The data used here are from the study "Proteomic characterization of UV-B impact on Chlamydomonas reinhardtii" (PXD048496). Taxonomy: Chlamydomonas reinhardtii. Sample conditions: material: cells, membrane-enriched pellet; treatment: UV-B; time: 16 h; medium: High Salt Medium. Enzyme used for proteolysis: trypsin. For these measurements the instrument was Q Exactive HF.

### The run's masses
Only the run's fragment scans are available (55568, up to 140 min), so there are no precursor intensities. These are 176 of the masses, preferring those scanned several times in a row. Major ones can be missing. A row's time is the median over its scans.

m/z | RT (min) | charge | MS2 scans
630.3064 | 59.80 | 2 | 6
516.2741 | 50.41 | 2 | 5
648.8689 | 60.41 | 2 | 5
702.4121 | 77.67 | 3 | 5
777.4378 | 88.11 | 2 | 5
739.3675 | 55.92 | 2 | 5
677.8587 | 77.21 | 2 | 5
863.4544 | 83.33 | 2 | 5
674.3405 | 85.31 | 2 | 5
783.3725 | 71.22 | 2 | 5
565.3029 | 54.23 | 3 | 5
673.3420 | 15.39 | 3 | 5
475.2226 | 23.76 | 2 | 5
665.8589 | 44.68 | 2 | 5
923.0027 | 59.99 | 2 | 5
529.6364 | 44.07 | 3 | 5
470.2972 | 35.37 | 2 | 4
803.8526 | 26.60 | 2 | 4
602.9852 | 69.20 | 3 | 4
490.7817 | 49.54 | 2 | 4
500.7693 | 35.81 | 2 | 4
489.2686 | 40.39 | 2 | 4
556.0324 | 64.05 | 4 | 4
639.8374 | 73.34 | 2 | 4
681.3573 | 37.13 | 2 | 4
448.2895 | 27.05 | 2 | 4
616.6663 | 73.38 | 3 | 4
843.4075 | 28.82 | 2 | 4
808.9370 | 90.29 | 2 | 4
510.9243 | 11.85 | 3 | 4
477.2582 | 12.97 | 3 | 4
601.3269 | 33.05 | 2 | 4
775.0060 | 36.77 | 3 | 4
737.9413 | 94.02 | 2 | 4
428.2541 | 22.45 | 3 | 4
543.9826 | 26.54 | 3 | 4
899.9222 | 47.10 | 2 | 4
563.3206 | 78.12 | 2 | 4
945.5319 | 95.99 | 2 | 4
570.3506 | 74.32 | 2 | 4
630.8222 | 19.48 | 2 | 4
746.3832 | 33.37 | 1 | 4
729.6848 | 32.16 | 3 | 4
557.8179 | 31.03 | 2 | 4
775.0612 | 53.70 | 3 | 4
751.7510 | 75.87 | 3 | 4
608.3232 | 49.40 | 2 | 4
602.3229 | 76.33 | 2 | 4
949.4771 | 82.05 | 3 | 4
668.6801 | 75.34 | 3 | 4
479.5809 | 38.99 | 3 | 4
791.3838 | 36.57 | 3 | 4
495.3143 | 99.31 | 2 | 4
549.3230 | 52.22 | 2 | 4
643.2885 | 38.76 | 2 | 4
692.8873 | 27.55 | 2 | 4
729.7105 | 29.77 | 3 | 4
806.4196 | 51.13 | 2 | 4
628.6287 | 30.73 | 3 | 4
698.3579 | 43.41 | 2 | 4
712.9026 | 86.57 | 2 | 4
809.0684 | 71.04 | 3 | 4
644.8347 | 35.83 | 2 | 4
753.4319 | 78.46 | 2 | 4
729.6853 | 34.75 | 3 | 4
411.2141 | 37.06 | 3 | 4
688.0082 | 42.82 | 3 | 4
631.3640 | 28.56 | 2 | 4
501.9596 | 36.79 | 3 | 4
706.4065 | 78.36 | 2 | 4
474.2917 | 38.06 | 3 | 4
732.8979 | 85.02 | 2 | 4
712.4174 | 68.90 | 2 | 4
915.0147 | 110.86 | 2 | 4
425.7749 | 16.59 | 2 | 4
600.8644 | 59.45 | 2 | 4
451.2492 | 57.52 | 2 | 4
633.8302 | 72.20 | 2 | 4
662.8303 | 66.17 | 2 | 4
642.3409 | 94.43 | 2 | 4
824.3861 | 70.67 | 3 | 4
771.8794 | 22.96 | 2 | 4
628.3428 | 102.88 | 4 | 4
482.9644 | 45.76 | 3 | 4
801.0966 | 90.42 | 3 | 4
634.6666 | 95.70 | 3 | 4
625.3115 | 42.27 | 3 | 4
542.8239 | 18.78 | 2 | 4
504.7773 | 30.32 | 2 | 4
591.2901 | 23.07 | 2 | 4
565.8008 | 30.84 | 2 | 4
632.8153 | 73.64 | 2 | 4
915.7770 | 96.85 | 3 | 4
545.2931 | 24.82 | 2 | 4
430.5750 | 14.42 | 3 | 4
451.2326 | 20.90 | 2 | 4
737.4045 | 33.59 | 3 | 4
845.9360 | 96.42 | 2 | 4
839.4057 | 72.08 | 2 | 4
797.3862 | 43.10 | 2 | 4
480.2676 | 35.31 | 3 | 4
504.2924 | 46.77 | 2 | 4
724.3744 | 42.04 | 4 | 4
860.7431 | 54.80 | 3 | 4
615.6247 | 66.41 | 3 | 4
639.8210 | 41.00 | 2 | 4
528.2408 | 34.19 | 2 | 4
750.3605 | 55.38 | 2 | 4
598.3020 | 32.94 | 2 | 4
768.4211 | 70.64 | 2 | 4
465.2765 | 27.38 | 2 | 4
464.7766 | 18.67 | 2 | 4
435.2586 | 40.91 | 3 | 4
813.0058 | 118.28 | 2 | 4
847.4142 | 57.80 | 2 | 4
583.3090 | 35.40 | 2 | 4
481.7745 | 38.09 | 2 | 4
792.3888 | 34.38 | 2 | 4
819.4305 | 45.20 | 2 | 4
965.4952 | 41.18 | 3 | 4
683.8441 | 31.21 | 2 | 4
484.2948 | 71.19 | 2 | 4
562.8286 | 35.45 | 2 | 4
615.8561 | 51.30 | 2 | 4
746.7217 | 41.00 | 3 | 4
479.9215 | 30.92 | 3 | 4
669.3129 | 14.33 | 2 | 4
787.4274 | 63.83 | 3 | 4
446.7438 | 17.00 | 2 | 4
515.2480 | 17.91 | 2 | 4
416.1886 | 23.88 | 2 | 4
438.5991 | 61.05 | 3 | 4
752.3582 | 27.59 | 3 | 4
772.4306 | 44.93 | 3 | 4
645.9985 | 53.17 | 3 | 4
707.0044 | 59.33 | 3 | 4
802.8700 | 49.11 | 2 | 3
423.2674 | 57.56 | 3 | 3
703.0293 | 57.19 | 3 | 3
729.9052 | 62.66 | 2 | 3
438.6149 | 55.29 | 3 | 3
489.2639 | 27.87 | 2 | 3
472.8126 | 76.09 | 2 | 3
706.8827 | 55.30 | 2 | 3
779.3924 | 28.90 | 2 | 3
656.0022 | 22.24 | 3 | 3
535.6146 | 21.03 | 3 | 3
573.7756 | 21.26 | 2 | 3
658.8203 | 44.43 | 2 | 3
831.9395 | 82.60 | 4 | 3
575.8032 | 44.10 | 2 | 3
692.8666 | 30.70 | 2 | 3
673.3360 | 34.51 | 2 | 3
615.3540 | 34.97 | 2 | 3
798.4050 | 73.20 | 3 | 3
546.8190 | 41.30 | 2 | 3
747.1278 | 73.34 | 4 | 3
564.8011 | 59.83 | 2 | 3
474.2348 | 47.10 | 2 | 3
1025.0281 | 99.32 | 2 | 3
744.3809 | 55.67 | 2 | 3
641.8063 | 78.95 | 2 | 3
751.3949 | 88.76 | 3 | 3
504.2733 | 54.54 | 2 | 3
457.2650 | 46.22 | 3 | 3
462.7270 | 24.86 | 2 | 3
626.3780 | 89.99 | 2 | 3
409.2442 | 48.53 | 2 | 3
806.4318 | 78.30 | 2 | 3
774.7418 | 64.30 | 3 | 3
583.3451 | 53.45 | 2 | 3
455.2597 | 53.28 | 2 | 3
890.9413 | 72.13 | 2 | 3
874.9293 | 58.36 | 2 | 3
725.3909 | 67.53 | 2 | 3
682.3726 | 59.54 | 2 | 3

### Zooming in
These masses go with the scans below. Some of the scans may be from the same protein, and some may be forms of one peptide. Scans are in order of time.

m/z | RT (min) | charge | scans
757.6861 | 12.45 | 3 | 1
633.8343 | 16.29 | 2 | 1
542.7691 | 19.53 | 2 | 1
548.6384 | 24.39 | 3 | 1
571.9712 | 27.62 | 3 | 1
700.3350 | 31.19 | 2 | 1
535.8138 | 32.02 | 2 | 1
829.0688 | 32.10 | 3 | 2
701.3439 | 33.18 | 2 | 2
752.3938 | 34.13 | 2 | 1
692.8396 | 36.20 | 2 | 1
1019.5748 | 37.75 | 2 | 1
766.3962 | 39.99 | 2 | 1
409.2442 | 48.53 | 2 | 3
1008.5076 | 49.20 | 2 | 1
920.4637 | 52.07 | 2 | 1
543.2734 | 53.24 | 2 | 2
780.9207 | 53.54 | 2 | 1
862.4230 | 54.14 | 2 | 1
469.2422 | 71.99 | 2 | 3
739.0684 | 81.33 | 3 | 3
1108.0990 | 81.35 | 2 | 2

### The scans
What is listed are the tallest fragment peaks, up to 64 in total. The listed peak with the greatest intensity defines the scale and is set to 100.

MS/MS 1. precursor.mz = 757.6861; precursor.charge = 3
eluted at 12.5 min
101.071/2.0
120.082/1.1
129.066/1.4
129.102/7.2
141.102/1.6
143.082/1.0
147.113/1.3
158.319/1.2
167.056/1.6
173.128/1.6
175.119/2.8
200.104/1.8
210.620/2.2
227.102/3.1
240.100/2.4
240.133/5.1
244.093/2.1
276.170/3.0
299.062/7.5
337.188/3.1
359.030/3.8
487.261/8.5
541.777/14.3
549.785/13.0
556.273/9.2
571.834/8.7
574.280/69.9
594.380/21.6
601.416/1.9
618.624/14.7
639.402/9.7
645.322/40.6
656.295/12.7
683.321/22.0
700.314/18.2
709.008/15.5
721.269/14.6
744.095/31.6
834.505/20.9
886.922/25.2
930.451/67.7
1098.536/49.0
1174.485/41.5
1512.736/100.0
Top hit: MKEEPETAEQPAGEVAPSEGGK
Certainty: weak
Not ruled out: none
Protein: KRR-R motif-containing protein 1 (CHLRE_12g508200v5, A0A2K3D2R4), if the peptide is right
Ions assigned: Imm-Q (101.071), y_1-H2O (129.102), y_1 (147.113), internal EGG (244.093), y_12^2 (549.785), y_6-H2O (556.273), y_6 (574.280), y_7 (645.322), y_10 (930.451), y_12 (1098.536)

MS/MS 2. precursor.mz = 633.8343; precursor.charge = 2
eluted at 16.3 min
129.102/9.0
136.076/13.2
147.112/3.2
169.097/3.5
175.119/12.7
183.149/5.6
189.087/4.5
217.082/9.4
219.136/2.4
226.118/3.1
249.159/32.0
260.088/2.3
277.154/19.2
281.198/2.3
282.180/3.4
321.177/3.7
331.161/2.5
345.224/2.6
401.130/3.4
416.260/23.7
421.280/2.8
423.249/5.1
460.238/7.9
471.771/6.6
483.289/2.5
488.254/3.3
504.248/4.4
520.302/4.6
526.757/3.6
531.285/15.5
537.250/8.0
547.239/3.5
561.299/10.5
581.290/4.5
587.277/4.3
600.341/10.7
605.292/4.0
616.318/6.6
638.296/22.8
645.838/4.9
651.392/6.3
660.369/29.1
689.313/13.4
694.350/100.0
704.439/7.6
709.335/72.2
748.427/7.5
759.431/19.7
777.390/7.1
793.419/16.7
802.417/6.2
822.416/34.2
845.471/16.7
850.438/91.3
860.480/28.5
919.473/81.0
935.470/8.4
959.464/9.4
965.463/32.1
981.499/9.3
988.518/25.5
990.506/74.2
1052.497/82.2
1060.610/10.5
Top hit: YIAPIATSESSK
Certainty: very strong
Not ruled out: none
Protein: Uncharacterized protein (CHLRE_09g394350v5, A0A2K3DDA3)
Ions assigned: y_1-H2O (129.102), Imm-Y (136.076), y_1 (147.112), a_2 (249.159), b_2 (277.154), internal IAP (282.180), y_3 (321.177), y_9^2 (460.238), y_5 (537.250), y_6 (638.296), y_7 (709.335), y_8 (822.416), y_9 (919.473), y_10 (990.506)
Apparently also in the isolation window: TDSDGVYDAVAR (2+), giving y_1 (175.119), b_2 (217.082), y_3 (345.224), y_4 (416.260), y_5 (531.285), y_6 (694.350), y_7 (793.419), y_8 (850.438), y_9 (965.463), y_10 (1052.497)

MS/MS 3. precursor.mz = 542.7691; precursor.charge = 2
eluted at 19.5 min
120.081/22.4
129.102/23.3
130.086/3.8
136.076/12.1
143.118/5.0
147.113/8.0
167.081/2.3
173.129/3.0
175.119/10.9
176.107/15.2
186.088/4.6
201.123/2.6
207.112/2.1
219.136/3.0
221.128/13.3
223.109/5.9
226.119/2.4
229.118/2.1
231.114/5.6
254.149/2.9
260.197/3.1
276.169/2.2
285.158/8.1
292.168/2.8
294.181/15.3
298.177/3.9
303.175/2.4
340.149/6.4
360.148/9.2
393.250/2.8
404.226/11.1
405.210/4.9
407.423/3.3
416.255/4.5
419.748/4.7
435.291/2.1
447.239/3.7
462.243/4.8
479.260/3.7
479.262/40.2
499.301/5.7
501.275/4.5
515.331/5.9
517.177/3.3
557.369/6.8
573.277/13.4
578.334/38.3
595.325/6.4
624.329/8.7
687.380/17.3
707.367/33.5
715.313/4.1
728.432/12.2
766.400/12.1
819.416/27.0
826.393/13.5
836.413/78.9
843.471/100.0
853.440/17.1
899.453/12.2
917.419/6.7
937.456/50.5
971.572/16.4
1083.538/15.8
Top hit: FTEEVGQFK
Certainty: very strong
Not ruled out: none
Protein: isoleucine--tRNA ligase (CHLRE_16g651750v5, A8J9F3)
Ions assigned: Imm-F (120.081), y_1-H2O (129.102), y_1-NH3 (130.086), y_1 (147.113), a_2 (221.128), b_2-H2O (231.114), y_2-H2O (276.169), y_2 (294.181), y_3-H2O (404.226), y_3-NH3 (405.210), y_4-NH3 (462.243), y_4 (479.262), y_5 (578.334), y_6 (707.367), y_7 (836.413), y_8 (937.456)
Apparently also in the isolation window: IKGVGDVLAGR (2+), giving y_1 (175.119), y_3 (303.175), y_5 (515.331), y_7 (687.380), y_9 (843.471)

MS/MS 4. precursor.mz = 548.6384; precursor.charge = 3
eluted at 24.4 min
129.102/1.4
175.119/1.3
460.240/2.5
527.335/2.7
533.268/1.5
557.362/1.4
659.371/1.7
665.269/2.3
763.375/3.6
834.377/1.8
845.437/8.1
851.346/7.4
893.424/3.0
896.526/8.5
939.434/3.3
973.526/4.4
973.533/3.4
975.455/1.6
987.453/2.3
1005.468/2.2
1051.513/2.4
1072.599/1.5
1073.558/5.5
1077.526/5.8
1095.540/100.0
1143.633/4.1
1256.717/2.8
Top hit: [Gln->pyro-Glu]-QYLIAVKGEAKPTDK
Certainty: strong
Not ruled out: none
Protein: Photosystem I reaction center subunit III, chloroplastic (PSAF, P12356)
Ions assigned: y_1-H2O (129.102), y_4 (460.240), y_6 (659.371), y_8 (845.437), y_9 (973.533), y_10 (1072.599), y_11 (1143.633), y_12 (1256.717)

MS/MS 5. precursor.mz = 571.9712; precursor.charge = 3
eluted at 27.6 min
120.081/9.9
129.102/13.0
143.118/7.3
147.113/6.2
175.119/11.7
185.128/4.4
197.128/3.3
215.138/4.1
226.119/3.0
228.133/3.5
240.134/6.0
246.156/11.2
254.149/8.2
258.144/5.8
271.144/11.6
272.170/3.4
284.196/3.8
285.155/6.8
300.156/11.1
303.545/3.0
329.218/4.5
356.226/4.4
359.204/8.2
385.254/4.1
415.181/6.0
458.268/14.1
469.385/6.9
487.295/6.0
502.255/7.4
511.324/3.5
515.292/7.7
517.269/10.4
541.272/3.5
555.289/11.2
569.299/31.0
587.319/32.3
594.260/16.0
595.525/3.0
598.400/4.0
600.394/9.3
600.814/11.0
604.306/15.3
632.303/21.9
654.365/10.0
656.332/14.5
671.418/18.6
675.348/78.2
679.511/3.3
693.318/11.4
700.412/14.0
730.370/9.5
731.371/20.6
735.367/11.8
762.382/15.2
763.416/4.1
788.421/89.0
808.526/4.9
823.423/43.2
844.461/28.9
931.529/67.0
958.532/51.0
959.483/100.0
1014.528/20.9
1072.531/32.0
Top hit: GTLLEKEENIT[Formyl]VSPR
Certainty: strong
Not ruled out: none
Protein: Photosystem I reaction center subunit III, chloroplastic (PSAF, P12356)
Ions assigned: y_1 (175.119), b_3-H2O (254.149), y_2 (272.170), y_5-H2O^2 (285.155), y_3 (359.204), y_4 (458.268), b_10-H2O^2 (555.289), y_5-H2O (569.299), y_5 (587.319), y_10^2 (600.814), y_11-H2O^2 (656.332), y_6 (700.412), b_9 (1014.528), y_9 (1072.531)

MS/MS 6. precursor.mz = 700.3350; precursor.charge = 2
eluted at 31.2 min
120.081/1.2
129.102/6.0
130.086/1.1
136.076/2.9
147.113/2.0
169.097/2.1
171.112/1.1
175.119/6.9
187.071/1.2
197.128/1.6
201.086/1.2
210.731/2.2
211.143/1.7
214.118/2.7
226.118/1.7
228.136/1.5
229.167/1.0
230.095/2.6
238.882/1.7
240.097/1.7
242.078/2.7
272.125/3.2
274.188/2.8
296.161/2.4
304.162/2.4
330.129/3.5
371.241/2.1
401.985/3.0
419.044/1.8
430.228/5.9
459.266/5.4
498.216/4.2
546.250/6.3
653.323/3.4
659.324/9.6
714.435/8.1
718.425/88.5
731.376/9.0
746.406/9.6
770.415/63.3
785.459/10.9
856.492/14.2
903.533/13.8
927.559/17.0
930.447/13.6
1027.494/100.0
Top hit: GDSLPC[Carbamidomethyl]PVDLNGR
Certainty: strong
Not ruled out: none
Protein: isoleucine--tRNA ligase (CHLRE_16g651750v5, A8J9F3)
Ions assigned: y_1 (175.119), internal PV (197.128), internal LP (211.143), internal LN (228.136), b_3-H2O (242.078), y_4 (459.266), y_7 (770.415), y_8 (930.447), y_9 (1027.494)

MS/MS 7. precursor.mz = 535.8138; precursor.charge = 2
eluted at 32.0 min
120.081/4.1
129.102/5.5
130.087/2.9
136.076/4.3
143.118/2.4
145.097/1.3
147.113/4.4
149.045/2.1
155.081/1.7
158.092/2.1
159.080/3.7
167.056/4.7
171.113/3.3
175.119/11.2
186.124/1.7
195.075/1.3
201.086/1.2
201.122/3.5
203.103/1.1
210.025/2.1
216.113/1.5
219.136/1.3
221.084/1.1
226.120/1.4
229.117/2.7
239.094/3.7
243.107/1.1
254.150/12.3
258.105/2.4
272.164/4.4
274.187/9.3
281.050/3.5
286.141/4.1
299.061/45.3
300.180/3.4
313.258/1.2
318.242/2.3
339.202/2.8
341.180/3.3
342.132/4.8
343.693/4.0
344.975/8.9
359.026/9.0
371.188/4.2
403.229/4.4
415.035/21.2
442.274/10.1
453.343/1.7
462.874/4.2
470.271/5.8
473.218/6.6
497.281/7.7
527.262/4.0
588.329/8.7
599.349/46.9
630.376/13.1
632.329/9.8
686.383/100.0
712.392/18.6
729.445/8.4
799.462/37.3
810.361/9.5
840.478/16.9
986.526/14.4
Top hit: GTLLSPVEVR
Certainty: very strong
Not ruled out: none
Protein: SET domain-containing protein (CHLRE_07g334250v5, A0A2K3DK27)
Ions assigned: y_1-NH3 (158.092), y_1 (175.119), internal LS (201.122), internal VE (229.117), b_3-H2O (254.150), b_3 (272.164), y_2 (274.187), y_5^2 (300.180), y_6^2 (343.693), y_3 (403.229), y_5 (599.349), y_6 (686.383), y_7 (799.462)

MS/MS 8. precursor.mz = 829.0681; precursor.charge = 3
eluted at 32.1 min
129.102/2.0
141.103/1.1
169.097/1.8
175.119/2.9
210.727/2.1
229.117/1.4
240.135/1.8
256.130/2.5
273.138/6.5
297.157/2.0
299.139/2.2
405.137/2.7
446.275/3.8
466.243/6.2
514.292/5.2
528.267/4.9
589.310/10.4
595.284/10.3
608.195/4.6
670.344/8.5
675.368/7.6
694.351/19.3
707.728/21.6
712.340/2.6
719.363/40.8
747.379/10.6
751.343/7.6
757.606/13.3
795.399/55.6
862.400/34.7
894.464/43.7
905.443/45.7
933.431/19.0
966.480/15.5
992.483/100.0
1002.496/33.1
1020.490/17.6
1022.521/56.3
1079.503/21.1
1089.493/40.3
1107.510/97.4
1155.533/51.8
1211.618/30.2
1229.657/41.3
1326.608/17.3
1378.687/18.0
Top hit: RLFGDASDASSPASTGAVTVEYQR
Certainty: very strong
Not ruled out: none
Protein: Uncharacterized protein (CHLRE_06g251150v5, A8HYP8)
Ions assigned: internal PA-CO (141.103), internal PA (169.097), y_1 (175.119), internal SPA (256.130), y_3 (466.243), b_5 (589.310), y_4 (595.284), y_5 (694.351), b_7 (747.379), y_6 (795.399), b_8 (862.400), y_7 (894.464), b_9 (933.431), b_10 (1020.490), y_9 (1022.521), b_11-H2O (1089.493), b_11 (1107.510), y_13 (1378.687)
Apparently also in the isolation window: LDTGNYSWGSEAVTR (2+), giving b_2 (229.117), y_4 (446.275), y_7 (719.363), y_8 (905.443), y_9 (992.483), y_12 (1326.608)

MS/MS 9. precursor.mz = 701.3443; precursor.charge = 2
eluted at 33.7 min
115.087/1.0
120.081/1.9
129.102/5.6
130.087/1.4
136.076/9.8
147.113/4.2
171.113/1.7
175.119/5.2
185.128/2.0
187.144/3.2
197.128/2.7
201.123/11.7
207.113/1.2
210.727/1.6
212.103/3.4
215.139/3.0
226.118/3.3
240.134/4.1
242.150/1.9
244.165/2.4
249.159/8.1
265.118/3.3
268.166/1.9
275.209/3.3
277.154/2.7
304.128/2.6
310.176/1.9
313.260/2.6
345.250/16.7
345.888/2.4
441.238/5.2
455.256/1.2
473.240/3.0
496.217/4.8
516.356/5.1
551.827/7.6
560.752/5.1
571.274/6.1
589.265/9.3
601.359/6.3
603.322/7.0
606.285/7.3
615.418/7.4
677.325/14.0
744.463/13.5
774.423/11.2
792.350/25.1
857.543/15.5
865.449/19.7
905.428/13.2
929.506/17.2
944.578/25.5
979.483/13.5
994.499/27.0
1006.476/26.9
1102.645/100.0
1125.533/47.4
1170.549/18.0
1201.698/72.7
Top hit: YIMEYVTQQAR
Certainty: very strong
Not ruled out: none
Protein: Acyl-coenzyme A oxidase (CHLRE_16g687350v5, A0A2K3CUM5)
Ions assigned: Imm-Y (136.076), y_1 (175.119), a_2 (249.159), b_2 (277.154), y_5 (603.322), y_7 (865.449), y_8 (994.499), y_9 (1125.533)
Apparently also in the isolation window: SIVGTSLEVIQKK (2+), giving y_1 (147.113), b_2 (201.123), y_2 (275.209), y_5 (615.418), y_6 (744.463), y_7 (857.543), y_8 (944.578), y_10 (1102.645)

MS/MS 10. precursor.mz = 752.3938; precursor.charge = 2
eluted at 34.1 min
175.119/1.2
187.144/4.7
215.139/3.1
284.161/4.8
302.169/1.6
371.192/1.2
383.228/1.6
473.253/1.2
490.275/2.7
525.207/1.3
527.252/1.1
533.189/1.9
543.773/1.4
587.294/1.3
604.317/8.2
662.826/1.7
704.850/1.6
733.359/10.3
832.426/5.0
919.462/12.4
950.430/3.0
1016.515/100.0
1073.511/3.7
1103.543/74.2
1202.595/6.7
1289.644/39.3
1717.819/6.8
Top hit: TLSVSPSVENPAFR
Certainty: very strong
Not ruled out: none
Protein: methionine synthase (CHLRE_06g250902v5, A0A2K3DLZ7)
Ions assigned: y_1 (175.119), a_2 (187.144), b_2 (215.139), b_3-H2O (284.161), b_3 (302.169), internal SVSP (371.192), b_4-H2O (383.228), y_4-NH3 (473.253), y_4 (490.275), y_5-NH3 (587.294), y_5 (604.317), y_6 (733.359), y_7 (832.426), y_8 (919.462), y_9 (1016.515), y_10 (1103.543), y_11 (1202.595), y_12 (1289.644)

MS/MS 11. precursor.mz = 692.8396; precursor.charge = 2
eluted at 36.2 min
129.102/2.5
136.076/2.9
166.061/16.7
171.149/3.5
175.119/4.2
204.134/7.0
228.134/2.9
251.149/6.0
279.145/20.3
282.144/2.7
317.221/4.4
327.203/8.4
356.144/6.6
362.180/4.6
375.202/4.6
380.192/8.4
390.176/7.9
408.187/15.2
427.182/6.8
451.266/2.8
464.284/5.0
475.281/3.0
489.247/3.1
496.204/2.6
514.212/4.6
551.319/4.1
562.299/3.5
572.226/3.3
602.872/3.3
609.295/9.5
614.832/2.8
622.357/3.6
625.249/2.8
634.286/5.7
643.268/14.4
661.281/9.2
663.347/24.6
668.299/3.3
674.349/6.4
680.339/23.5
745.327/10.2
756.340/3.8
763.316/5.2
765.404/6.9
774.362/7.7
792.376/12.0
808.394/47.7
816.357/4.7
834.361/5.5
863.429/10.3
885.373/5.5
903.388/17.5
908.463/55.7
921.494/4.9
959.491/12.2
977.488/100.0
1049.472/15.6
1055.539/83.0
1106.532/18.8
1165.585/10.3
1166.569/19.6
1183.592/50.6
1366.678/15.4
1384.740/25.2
Top hit: [Formyl]-HLEPEEASFIGK
Certainty: strong
Not ruled out: none
Protein: Mitochondrial NADH:ubiquinone oxidoreductase 32 kDa subunit (Gclp1, Q6S7R7)
Ions assigned: y_1-H2O (129.102), b_1 (166.061), y_2 (204.134), a_2 (251.149), b_2 (279.145), y_3 (317.221), internal EPE (356.144), a_3 (380.192), b_3-H2O (390.176), b_3 (408.187), internal PEEA (427.182), y_4 (464.284), y_9^2 (489.247), internal PEEAS (514.212), y_5 (551.319), y_6 (622.357), b_5 (634.286), internal PEEASF (661.281), b_6-H2O (745.327), b_6 (763.316), b_7-H2O (816.357), b_7 (834.361), y_8-NH3 (863.429), b_8-H2O (903.388), y_9-H2O (959.491), y_9 (977.488), y_10 (1106.532)

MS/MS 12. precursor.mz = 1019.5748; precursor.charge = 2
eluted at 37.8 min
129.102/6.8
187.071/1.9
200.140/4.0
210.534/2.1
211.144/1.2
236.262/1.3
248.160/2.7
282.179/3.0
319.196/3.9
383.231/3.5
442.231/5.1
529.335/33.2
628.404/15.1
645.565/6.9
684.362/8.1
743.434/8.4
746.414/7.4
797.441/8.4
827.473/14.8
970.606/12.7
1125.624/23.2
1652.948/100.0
Top hit: GEAKPTDKEIIIDVPLATK
Certainty: strong
Not ruled out: none
Protein: Photosystem I reaction center subunit III, chloroplastic (PSAF, P12356)
Ions assigned: y_1-H2O (129.102), b_2 (187.071), internal AK (200.140), internal PL (211.144), y_2 (248.160), internal PLA (282.179), y_3 (319.196), internal PLAT (383.231), internal KPTD (442.231), y_5 (529.335), y_6 (628.404), y_7 (743.434), b_14-H2O^2 (746.414), y_15 (1652.948)

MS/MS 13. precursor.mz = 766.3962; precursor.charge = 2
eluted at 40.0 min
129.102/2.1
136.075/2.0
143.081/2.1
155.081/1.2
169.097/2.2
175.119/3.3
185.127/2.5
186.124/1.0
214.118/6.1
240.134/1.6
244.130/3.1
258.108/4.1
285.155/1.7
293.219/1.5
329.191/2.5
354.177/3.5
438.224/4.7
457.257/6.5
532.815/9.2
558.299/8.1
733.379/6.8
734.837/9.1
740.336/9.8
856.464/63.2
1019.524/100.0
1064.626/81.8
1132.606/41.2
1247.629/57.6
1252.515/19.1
Top hit: AAAADLYGQLTAGGPR
Certainty: very strong
Not ruled out: none
Protein: Acyl-coenzyme A oxidase (CHLRE_16g687350v5, A0A2K3CUM5)
Ions assigned: Imm-Y (136.075), b_2 (143.081), internal GP (155.081), y_1 (175.119), a_3 (186.124), b_3 (214.118), internal AAD (258.108), b_4 (285.155), y_3 (329.191), y_6 (558.299), y_9 (856.464), y_10 (1019.524), y_11 (1132.606), y_12 (1247.629)

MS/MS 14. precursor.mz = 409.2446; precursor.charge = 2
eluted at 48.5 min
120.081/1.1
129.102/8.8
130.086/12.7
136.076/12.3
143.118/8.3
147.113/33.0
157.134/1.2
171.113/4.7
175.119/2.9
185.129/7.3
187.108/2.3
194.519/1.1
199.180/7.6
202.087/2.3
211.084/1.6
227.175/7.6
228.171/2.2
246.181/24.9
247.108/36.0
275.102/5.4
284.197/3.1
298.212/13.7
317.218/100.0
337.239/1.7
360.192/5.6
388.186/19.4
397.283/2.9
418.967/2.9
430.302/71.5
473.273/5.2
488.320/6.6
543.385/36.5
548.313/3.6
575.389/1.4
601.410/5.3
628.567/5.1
Relative to scan 4, the neutral mass is about 826.42 Da lighter. Shifted by that mass: scan 4's y_9 to 147.113 (y_1 here), y_10 to 246.181 (y_2 here), y_11 to 317.218 (y_3 here), y_12 to 430.302 (y_4 here).
Top hit: [Gln->pyro-Glu]-QYLIAVK
Certainty: very strong
Not ruled out: none
Protein: Photosystem I reaction center subunit III, chloroplastic (PSAF, P12356)
Ions assigned: y_1-H2O (129.102), y_1-NH3 (130.086), Imm-Y (136.076), internal AV-CO (143.118), y_1 (147.113), internal IA-CO (157.134), internal AV (171.113), internal IA (185.129), internal LI-CO (199.180), internal LI (227.175), y_2-H2O (228.171), y_2 (246.181), a_2 (247.108), b_2 (275.102), internal IAV (284.197), internal LIA (298.212), y_3 (317.218), a_3 (360.192), b_3 (388.186), internal LIAV (397.283), y_4 (430.302), y_5 (543.385)

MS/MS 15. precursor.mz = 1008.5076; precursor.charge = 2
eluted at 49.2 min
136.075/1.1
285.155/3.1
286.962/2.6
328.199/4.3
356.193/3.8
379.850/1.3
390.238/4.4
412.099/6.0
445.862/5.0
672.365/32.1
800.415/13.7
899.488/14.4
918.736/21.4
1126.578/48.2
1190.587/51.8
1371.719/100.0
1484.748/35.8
Top hit: GVGAALDELGSM[Oxidation]VQGPQGSVK
Certainty: strong
Not ruled out: none
Protein: Mitochondrial NADH:ubiquinone oxidoreductase 32 kDa subunit (Gclp1, Q6S7R7)
Ions assigned: b_4 (285.155), a_5 (328.199), b_5 (356.193), y_4 (390.238), y_7 (672.365), y_8 (800.415), y_9 (899.488), y_12-CH4SO (1126.578), y_12 (1190.587)

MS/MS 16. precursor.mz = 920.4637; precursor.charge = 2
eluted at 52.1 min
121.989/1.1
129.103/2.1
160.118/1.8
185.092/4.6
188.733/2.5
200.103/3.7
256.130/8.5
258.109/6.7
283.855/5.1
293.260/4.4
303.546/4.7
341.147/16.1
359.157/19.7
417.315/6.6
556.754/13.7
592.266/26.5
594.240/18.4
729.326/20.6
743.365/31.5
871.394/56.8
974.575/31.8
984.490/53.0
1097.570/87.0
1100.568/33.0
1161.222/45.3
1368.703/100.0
Top hit: [Formyl]-TQTLDGVIIAAHGADSSR
Certainty: weak
Not ruled out: none
Protein: Uncharacterized protein (CHLRE_17g734450v5, A8IW44), if the peptide is right
Ions assigned: b_2 (258.109), b_3-H2O (341.147), b_3 (359.157), y_6 (592.266), y_7 (729.326), b_7 (743.365), y_9 (871.394), y_10 (984.490), y_11 (1097.570), y_14 (1368.703)

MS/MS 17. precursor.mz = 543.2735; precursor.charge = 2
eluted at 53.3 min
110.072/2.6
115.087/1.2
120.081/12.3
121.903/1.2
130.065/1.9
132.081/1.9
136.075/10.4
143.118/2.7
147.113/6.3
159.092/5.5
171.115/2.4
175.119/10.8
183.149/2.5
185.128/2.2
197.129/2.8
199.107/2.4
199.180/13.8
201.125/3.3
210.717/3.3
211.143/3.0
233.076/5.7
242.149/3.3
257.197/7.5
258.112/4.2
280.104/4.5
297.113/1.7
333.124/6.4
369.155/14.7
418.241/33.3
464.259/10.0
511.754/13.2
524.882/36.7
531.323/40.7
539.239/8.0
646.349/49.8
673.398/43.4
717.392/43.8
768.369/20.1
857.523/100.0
Top hit: [Gln->pyro-Glu]-QWAADLGSVR
Certainty: very strong
Not ruled out: none
Protein: CCHC-type domain-containing protein (CHLRE_06g298400v5, A0A2K3DC02)
Ions assigned: Imm-W (159.092), y_1 (175.119), b_2-H2O (280.104), b_3 (369.155), y_4 (418.241), y_5 (531.323), y_6 (646.349), y_7 (717.392)

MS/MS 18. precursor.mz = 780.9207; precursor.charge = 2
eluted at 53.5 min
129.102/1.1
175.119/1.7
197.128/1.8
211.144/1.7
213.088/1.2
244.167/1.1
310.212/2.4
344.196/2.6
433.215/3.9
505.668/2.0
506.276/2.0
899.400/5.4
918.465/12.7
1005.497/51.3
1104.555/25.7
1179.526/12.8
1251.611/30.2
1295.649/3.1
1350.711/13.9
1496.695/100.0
Top hit: LPVFVSGTIVDNSGR
Certainty: very strong
Not ruled out: none
Protein: methionine synthase (CHLRE_06g250902v5, A0A2K3DLZ7)
Ions assigned: y_1 (175.119), internal PV (197.128), b_2 (211.144), b_3 (310.212), internal PVF (344.196), y_4 (433.215), y_9 (918.465), y_10 (1005.497), y_11 (1104.555), y_13 (1350.711)

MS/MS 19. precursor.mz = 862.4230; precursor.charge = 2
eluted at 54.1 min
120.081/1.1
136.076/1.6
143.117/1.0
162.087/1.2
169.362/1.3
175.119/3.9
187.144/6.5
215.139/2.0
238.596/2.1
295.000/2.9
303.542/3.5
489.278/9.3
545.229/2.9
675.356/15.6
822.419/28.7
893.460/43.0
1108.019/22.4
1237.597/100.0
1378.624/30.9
Top hit: TLSGQTNEAFWNSIR
Certainty: very strong
Not ruled out: none
Protein: methionine synthase (CHLRE_06g250902v5, A0A2K3DLZ7)
Ions assigned: Imm-F (120.081), y_1 (175.119), a_2 (187.144), b_2 (215.139), y_4 (489.278), y_5 (675.356), y_6 (822.419), y_7 (893.460), y_10 (1237.597)

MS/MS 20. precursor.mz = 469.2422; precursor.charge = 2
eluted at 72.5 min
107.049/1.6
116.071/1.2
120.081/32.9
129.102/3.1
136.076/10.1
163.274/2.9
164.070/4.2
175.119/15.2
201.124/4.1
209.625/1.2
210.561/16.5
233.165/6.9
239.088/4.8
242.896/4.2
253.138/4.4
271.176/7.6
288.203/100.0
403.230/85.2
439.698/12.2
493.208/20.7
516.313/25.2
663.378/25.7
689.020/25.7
Top hit: [Gln->pyro-Glu]-QYFIDLR
Certainty: very strong
Not ruled out: none
Protein: Uncharacterized protein (CHLRE_06g251150v5, A8HYP8)
Ions assigned: Imm-F (120.081), Imm-Y (136.076), y_1 (175.119), y_2-NH3 (271.176), y_2 (288.203), y_3 (403.230), y_4 (516.313), y_5 (663.378)

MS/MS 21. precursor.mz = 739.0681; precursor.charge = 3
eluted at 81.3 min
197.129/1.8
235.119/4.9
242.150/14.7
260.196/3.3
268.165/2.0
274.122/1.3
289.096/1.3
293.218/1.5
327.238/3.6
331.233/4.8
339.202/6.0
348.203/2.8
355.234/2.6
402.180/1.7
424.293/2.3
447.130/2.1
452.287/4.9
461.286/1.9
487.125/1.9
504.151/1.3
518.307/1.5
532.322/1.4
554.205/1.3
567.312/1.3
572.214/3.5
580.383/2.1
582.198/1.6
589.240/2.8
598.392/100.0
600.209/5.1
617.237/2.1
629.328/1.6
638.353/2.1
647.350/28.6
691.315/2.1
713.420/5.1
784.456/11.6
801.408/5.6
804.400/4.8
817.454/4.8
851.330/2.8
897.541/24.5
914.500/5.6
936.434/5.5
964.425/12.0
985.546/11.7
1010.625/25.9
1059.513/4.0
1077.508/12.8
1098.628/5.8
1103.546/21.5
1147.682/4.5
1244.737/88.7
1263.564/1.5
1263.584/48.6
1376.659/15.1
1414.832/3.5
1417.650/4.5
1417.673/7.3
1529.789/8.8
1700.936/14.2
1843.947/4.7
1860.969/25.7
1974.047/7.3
Top hit: AGLLC[Carbamidomethyl]GNDGLPHLIADPGLALK
Certainty: very strong
Not ruled out: none
Protein: Photosystem I reaction center subunit III, chloroplastic (PSAF, P12356)
Ions assigned: internal PH (235.119), b_3 (242.150), y_2 (260.196), internal GLP (268.165), internal LC[Carbamidomethyl] (274.122), a_4 (327.238), y_3 (331.233), internal PGLA (339.202), internal LPH (348.203), b_4 (355.234), internal C[Carbamidomethyl]GND (447.130), internal PGLAL (452.287), internal LPHL (461.286), internal PHLIA (532.322), y_6 (598.392), internal PHLIAD (647.350), y_7 (713.420), y_8 (784.456), y_9 (897.541), y_10 (1010.625), y_11 (1147.682), y_12 (1244.737), y_14 (1414.832), y_17 (1700.936), y_18-NH3 (1843.947), y_18 (1860.969), y_19 (1974.047)

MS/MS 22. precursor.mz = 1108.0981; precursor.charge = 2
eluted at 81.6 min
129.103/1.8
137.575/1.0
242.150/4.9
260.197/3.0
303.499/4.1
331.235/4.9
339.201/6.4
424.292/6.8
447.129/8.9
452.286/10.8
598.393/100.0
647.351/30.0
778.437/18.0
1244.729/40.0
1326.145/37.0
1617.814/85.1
The same neutral mass as scan 21, in a different charge state and at about the same time. The peaks in common include scan 21's b_3, y_2, y_3, y_6 and y_12.
Top hit: AGLLC[Carbamidomethyl]GNDGLPHLIADPGLALK
Certainty: weak
Not ruled out: none
Protein: Photosystem I reaction center subunit III, chloroplastic (PSAF, P12356), if the peptide is right
Ions assigned: y_1-H2O (129.103), b_3 (242.150), y_2 (260.197), y_3 (331.235), internal PGLA (339.201), internal C[Carbamidomethyl]GND (447.129), internal PGLAL (452.286), y_6 (598.393), internal PHLIAD (647.351), y_12 (1244.729), b_16 (1617.814)

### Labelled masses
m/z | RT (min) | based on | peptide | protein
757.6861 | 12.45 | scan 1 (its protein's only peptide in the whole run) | MKEEPETAEQPAGEVAPSEGGK (uncertain) | KRR-R motif-containing protein 1 (A0A2K3D2R4), if the peptide is right (rests on one peptide)
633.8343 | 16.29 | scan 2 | YIAPIATSESSK | Uncharacterized protein (A0A2K3DDA3)
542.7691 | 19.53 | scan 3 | FTEEVGQFK | isoleucine--tRNA ligase (A8J9F3)
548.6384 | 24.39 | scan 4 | [Gln->pyro-Glu]-QYLIAVKGEAKPTDK | PSAF
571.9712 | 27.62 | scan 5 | GTLLEKEENIT[Formyl]VSPR | PSAF
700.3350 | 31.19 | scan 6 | GDSLPC[Carbamidomethyl]PVDLNGR | isoleucine--tRNA ligase (A8J9F3)
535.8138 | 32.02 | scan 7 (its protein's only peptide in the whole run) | GTLLSPVEVR | SET domain-containing protein (A0A2K3DK27) (rests on one peptide)
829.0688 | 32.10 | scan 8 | RLFGDASDASSPASTGAVTVEYQR | Uncharacterized protein (A8HYP8)
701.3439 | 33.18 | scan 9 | YIMEYVTQQAR | Acyl-coenzyme A oxidase (A0A2K3CUM5)
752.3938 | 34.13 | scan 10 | TLSVSPSVENPAFR | methionine synthase (A0A2K3DLZ7)
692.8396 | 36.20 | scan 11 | [Formyl]-HLEPEEASFIGK | Gclp1
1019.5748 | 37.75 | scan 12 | GEAKPTDKEIIIDVPLATK | PSAF
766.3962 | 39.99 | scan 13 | AAAADLYGQLTAGGPR | Acyl-coenzyme A oxidase (A0A2K3CUM5)
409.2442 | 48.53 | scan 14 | [Gln->pyro-Glu]-QYLIAVK | PSAF
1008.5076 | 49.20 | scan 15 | GVGAALDELGSM[Oxidation]VQGPQGSVK | Gclp1
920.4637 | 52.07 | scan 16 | [Formyl]-TQTLDGVIIAAHGADSSR (only a guess) | Uncharacterized protein (A8IW44), if the peptide is right
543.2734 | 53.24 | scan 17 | [Gln->pyro-Glu]-QWAADLGSVR | CCHC-type domain-containing protein (A0A2K3DC02)
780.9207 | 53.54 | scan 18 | LPVFVSGTIVDNSGR | methionine synthase (A0A2K3DLZ7)
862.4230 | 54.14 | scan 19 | TLSGQTNEAFWNSIR | methionine synthase (A0A2K3DLZ7)
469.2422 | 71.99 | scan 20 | [Gln->pyro-Glu]-QYFIDLR | Uncharacterized protein (A8HYP8)
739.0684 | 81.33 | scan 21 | AGLLC[Carbamidomethyl]GNDGLPHLIADPGLALK | PSAF
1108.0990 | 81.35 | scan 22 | AGLLC[Carbamidomethyl]GNDGLPHLIADPGLALK (uncertain) | PSAF, if the peptide is right

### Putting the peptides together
- Scans 3 and 6: 2 peptides of isoleucine--tRNA ligase (CHLRE_16g651750v5, A8J9F3). These scans cover residues 368-389 of its 1177 residues.
- Scans 4, 5, 12, 14 and 21: 5 peptides of Photosystem I reaction center subunit III, chloroplastic (PSAF, P12356). These scans cover residues 121-142, 169-194 and 213-227 of its 227 residues. Scan 22 may belong here too.
- Scans 8 and 20: 2 peptides of Uncharacterized protein (CHLRE_06g251150v5, A8HYP8). These scans cover residues 47-70 and 78-84 of its 144 residues.
- Scans 9 and 13: 2 peptides of Acyl-coenzyme A oxidase (CHLRE_16g687350v5, A0A2K3CUM5). These scans cover residues 336-346 and 589-604 of its 632 residues.
- Scans 10, 18 and 19: 3 peptides of methionine synthase (CHLRE_06g250902v5, A0A2K3DLZ7). These scans cover residues 210-223 and 278-307 of its 2453 residues.
- Scans 11 and 15: 2 peptides of Mitochondrial NADH:ubiquinone oxidoreductase 32 kDa subunit (Gclp1, Q6S7R7). These scans cover residues 38-58 and 240-251 of its 312 residues.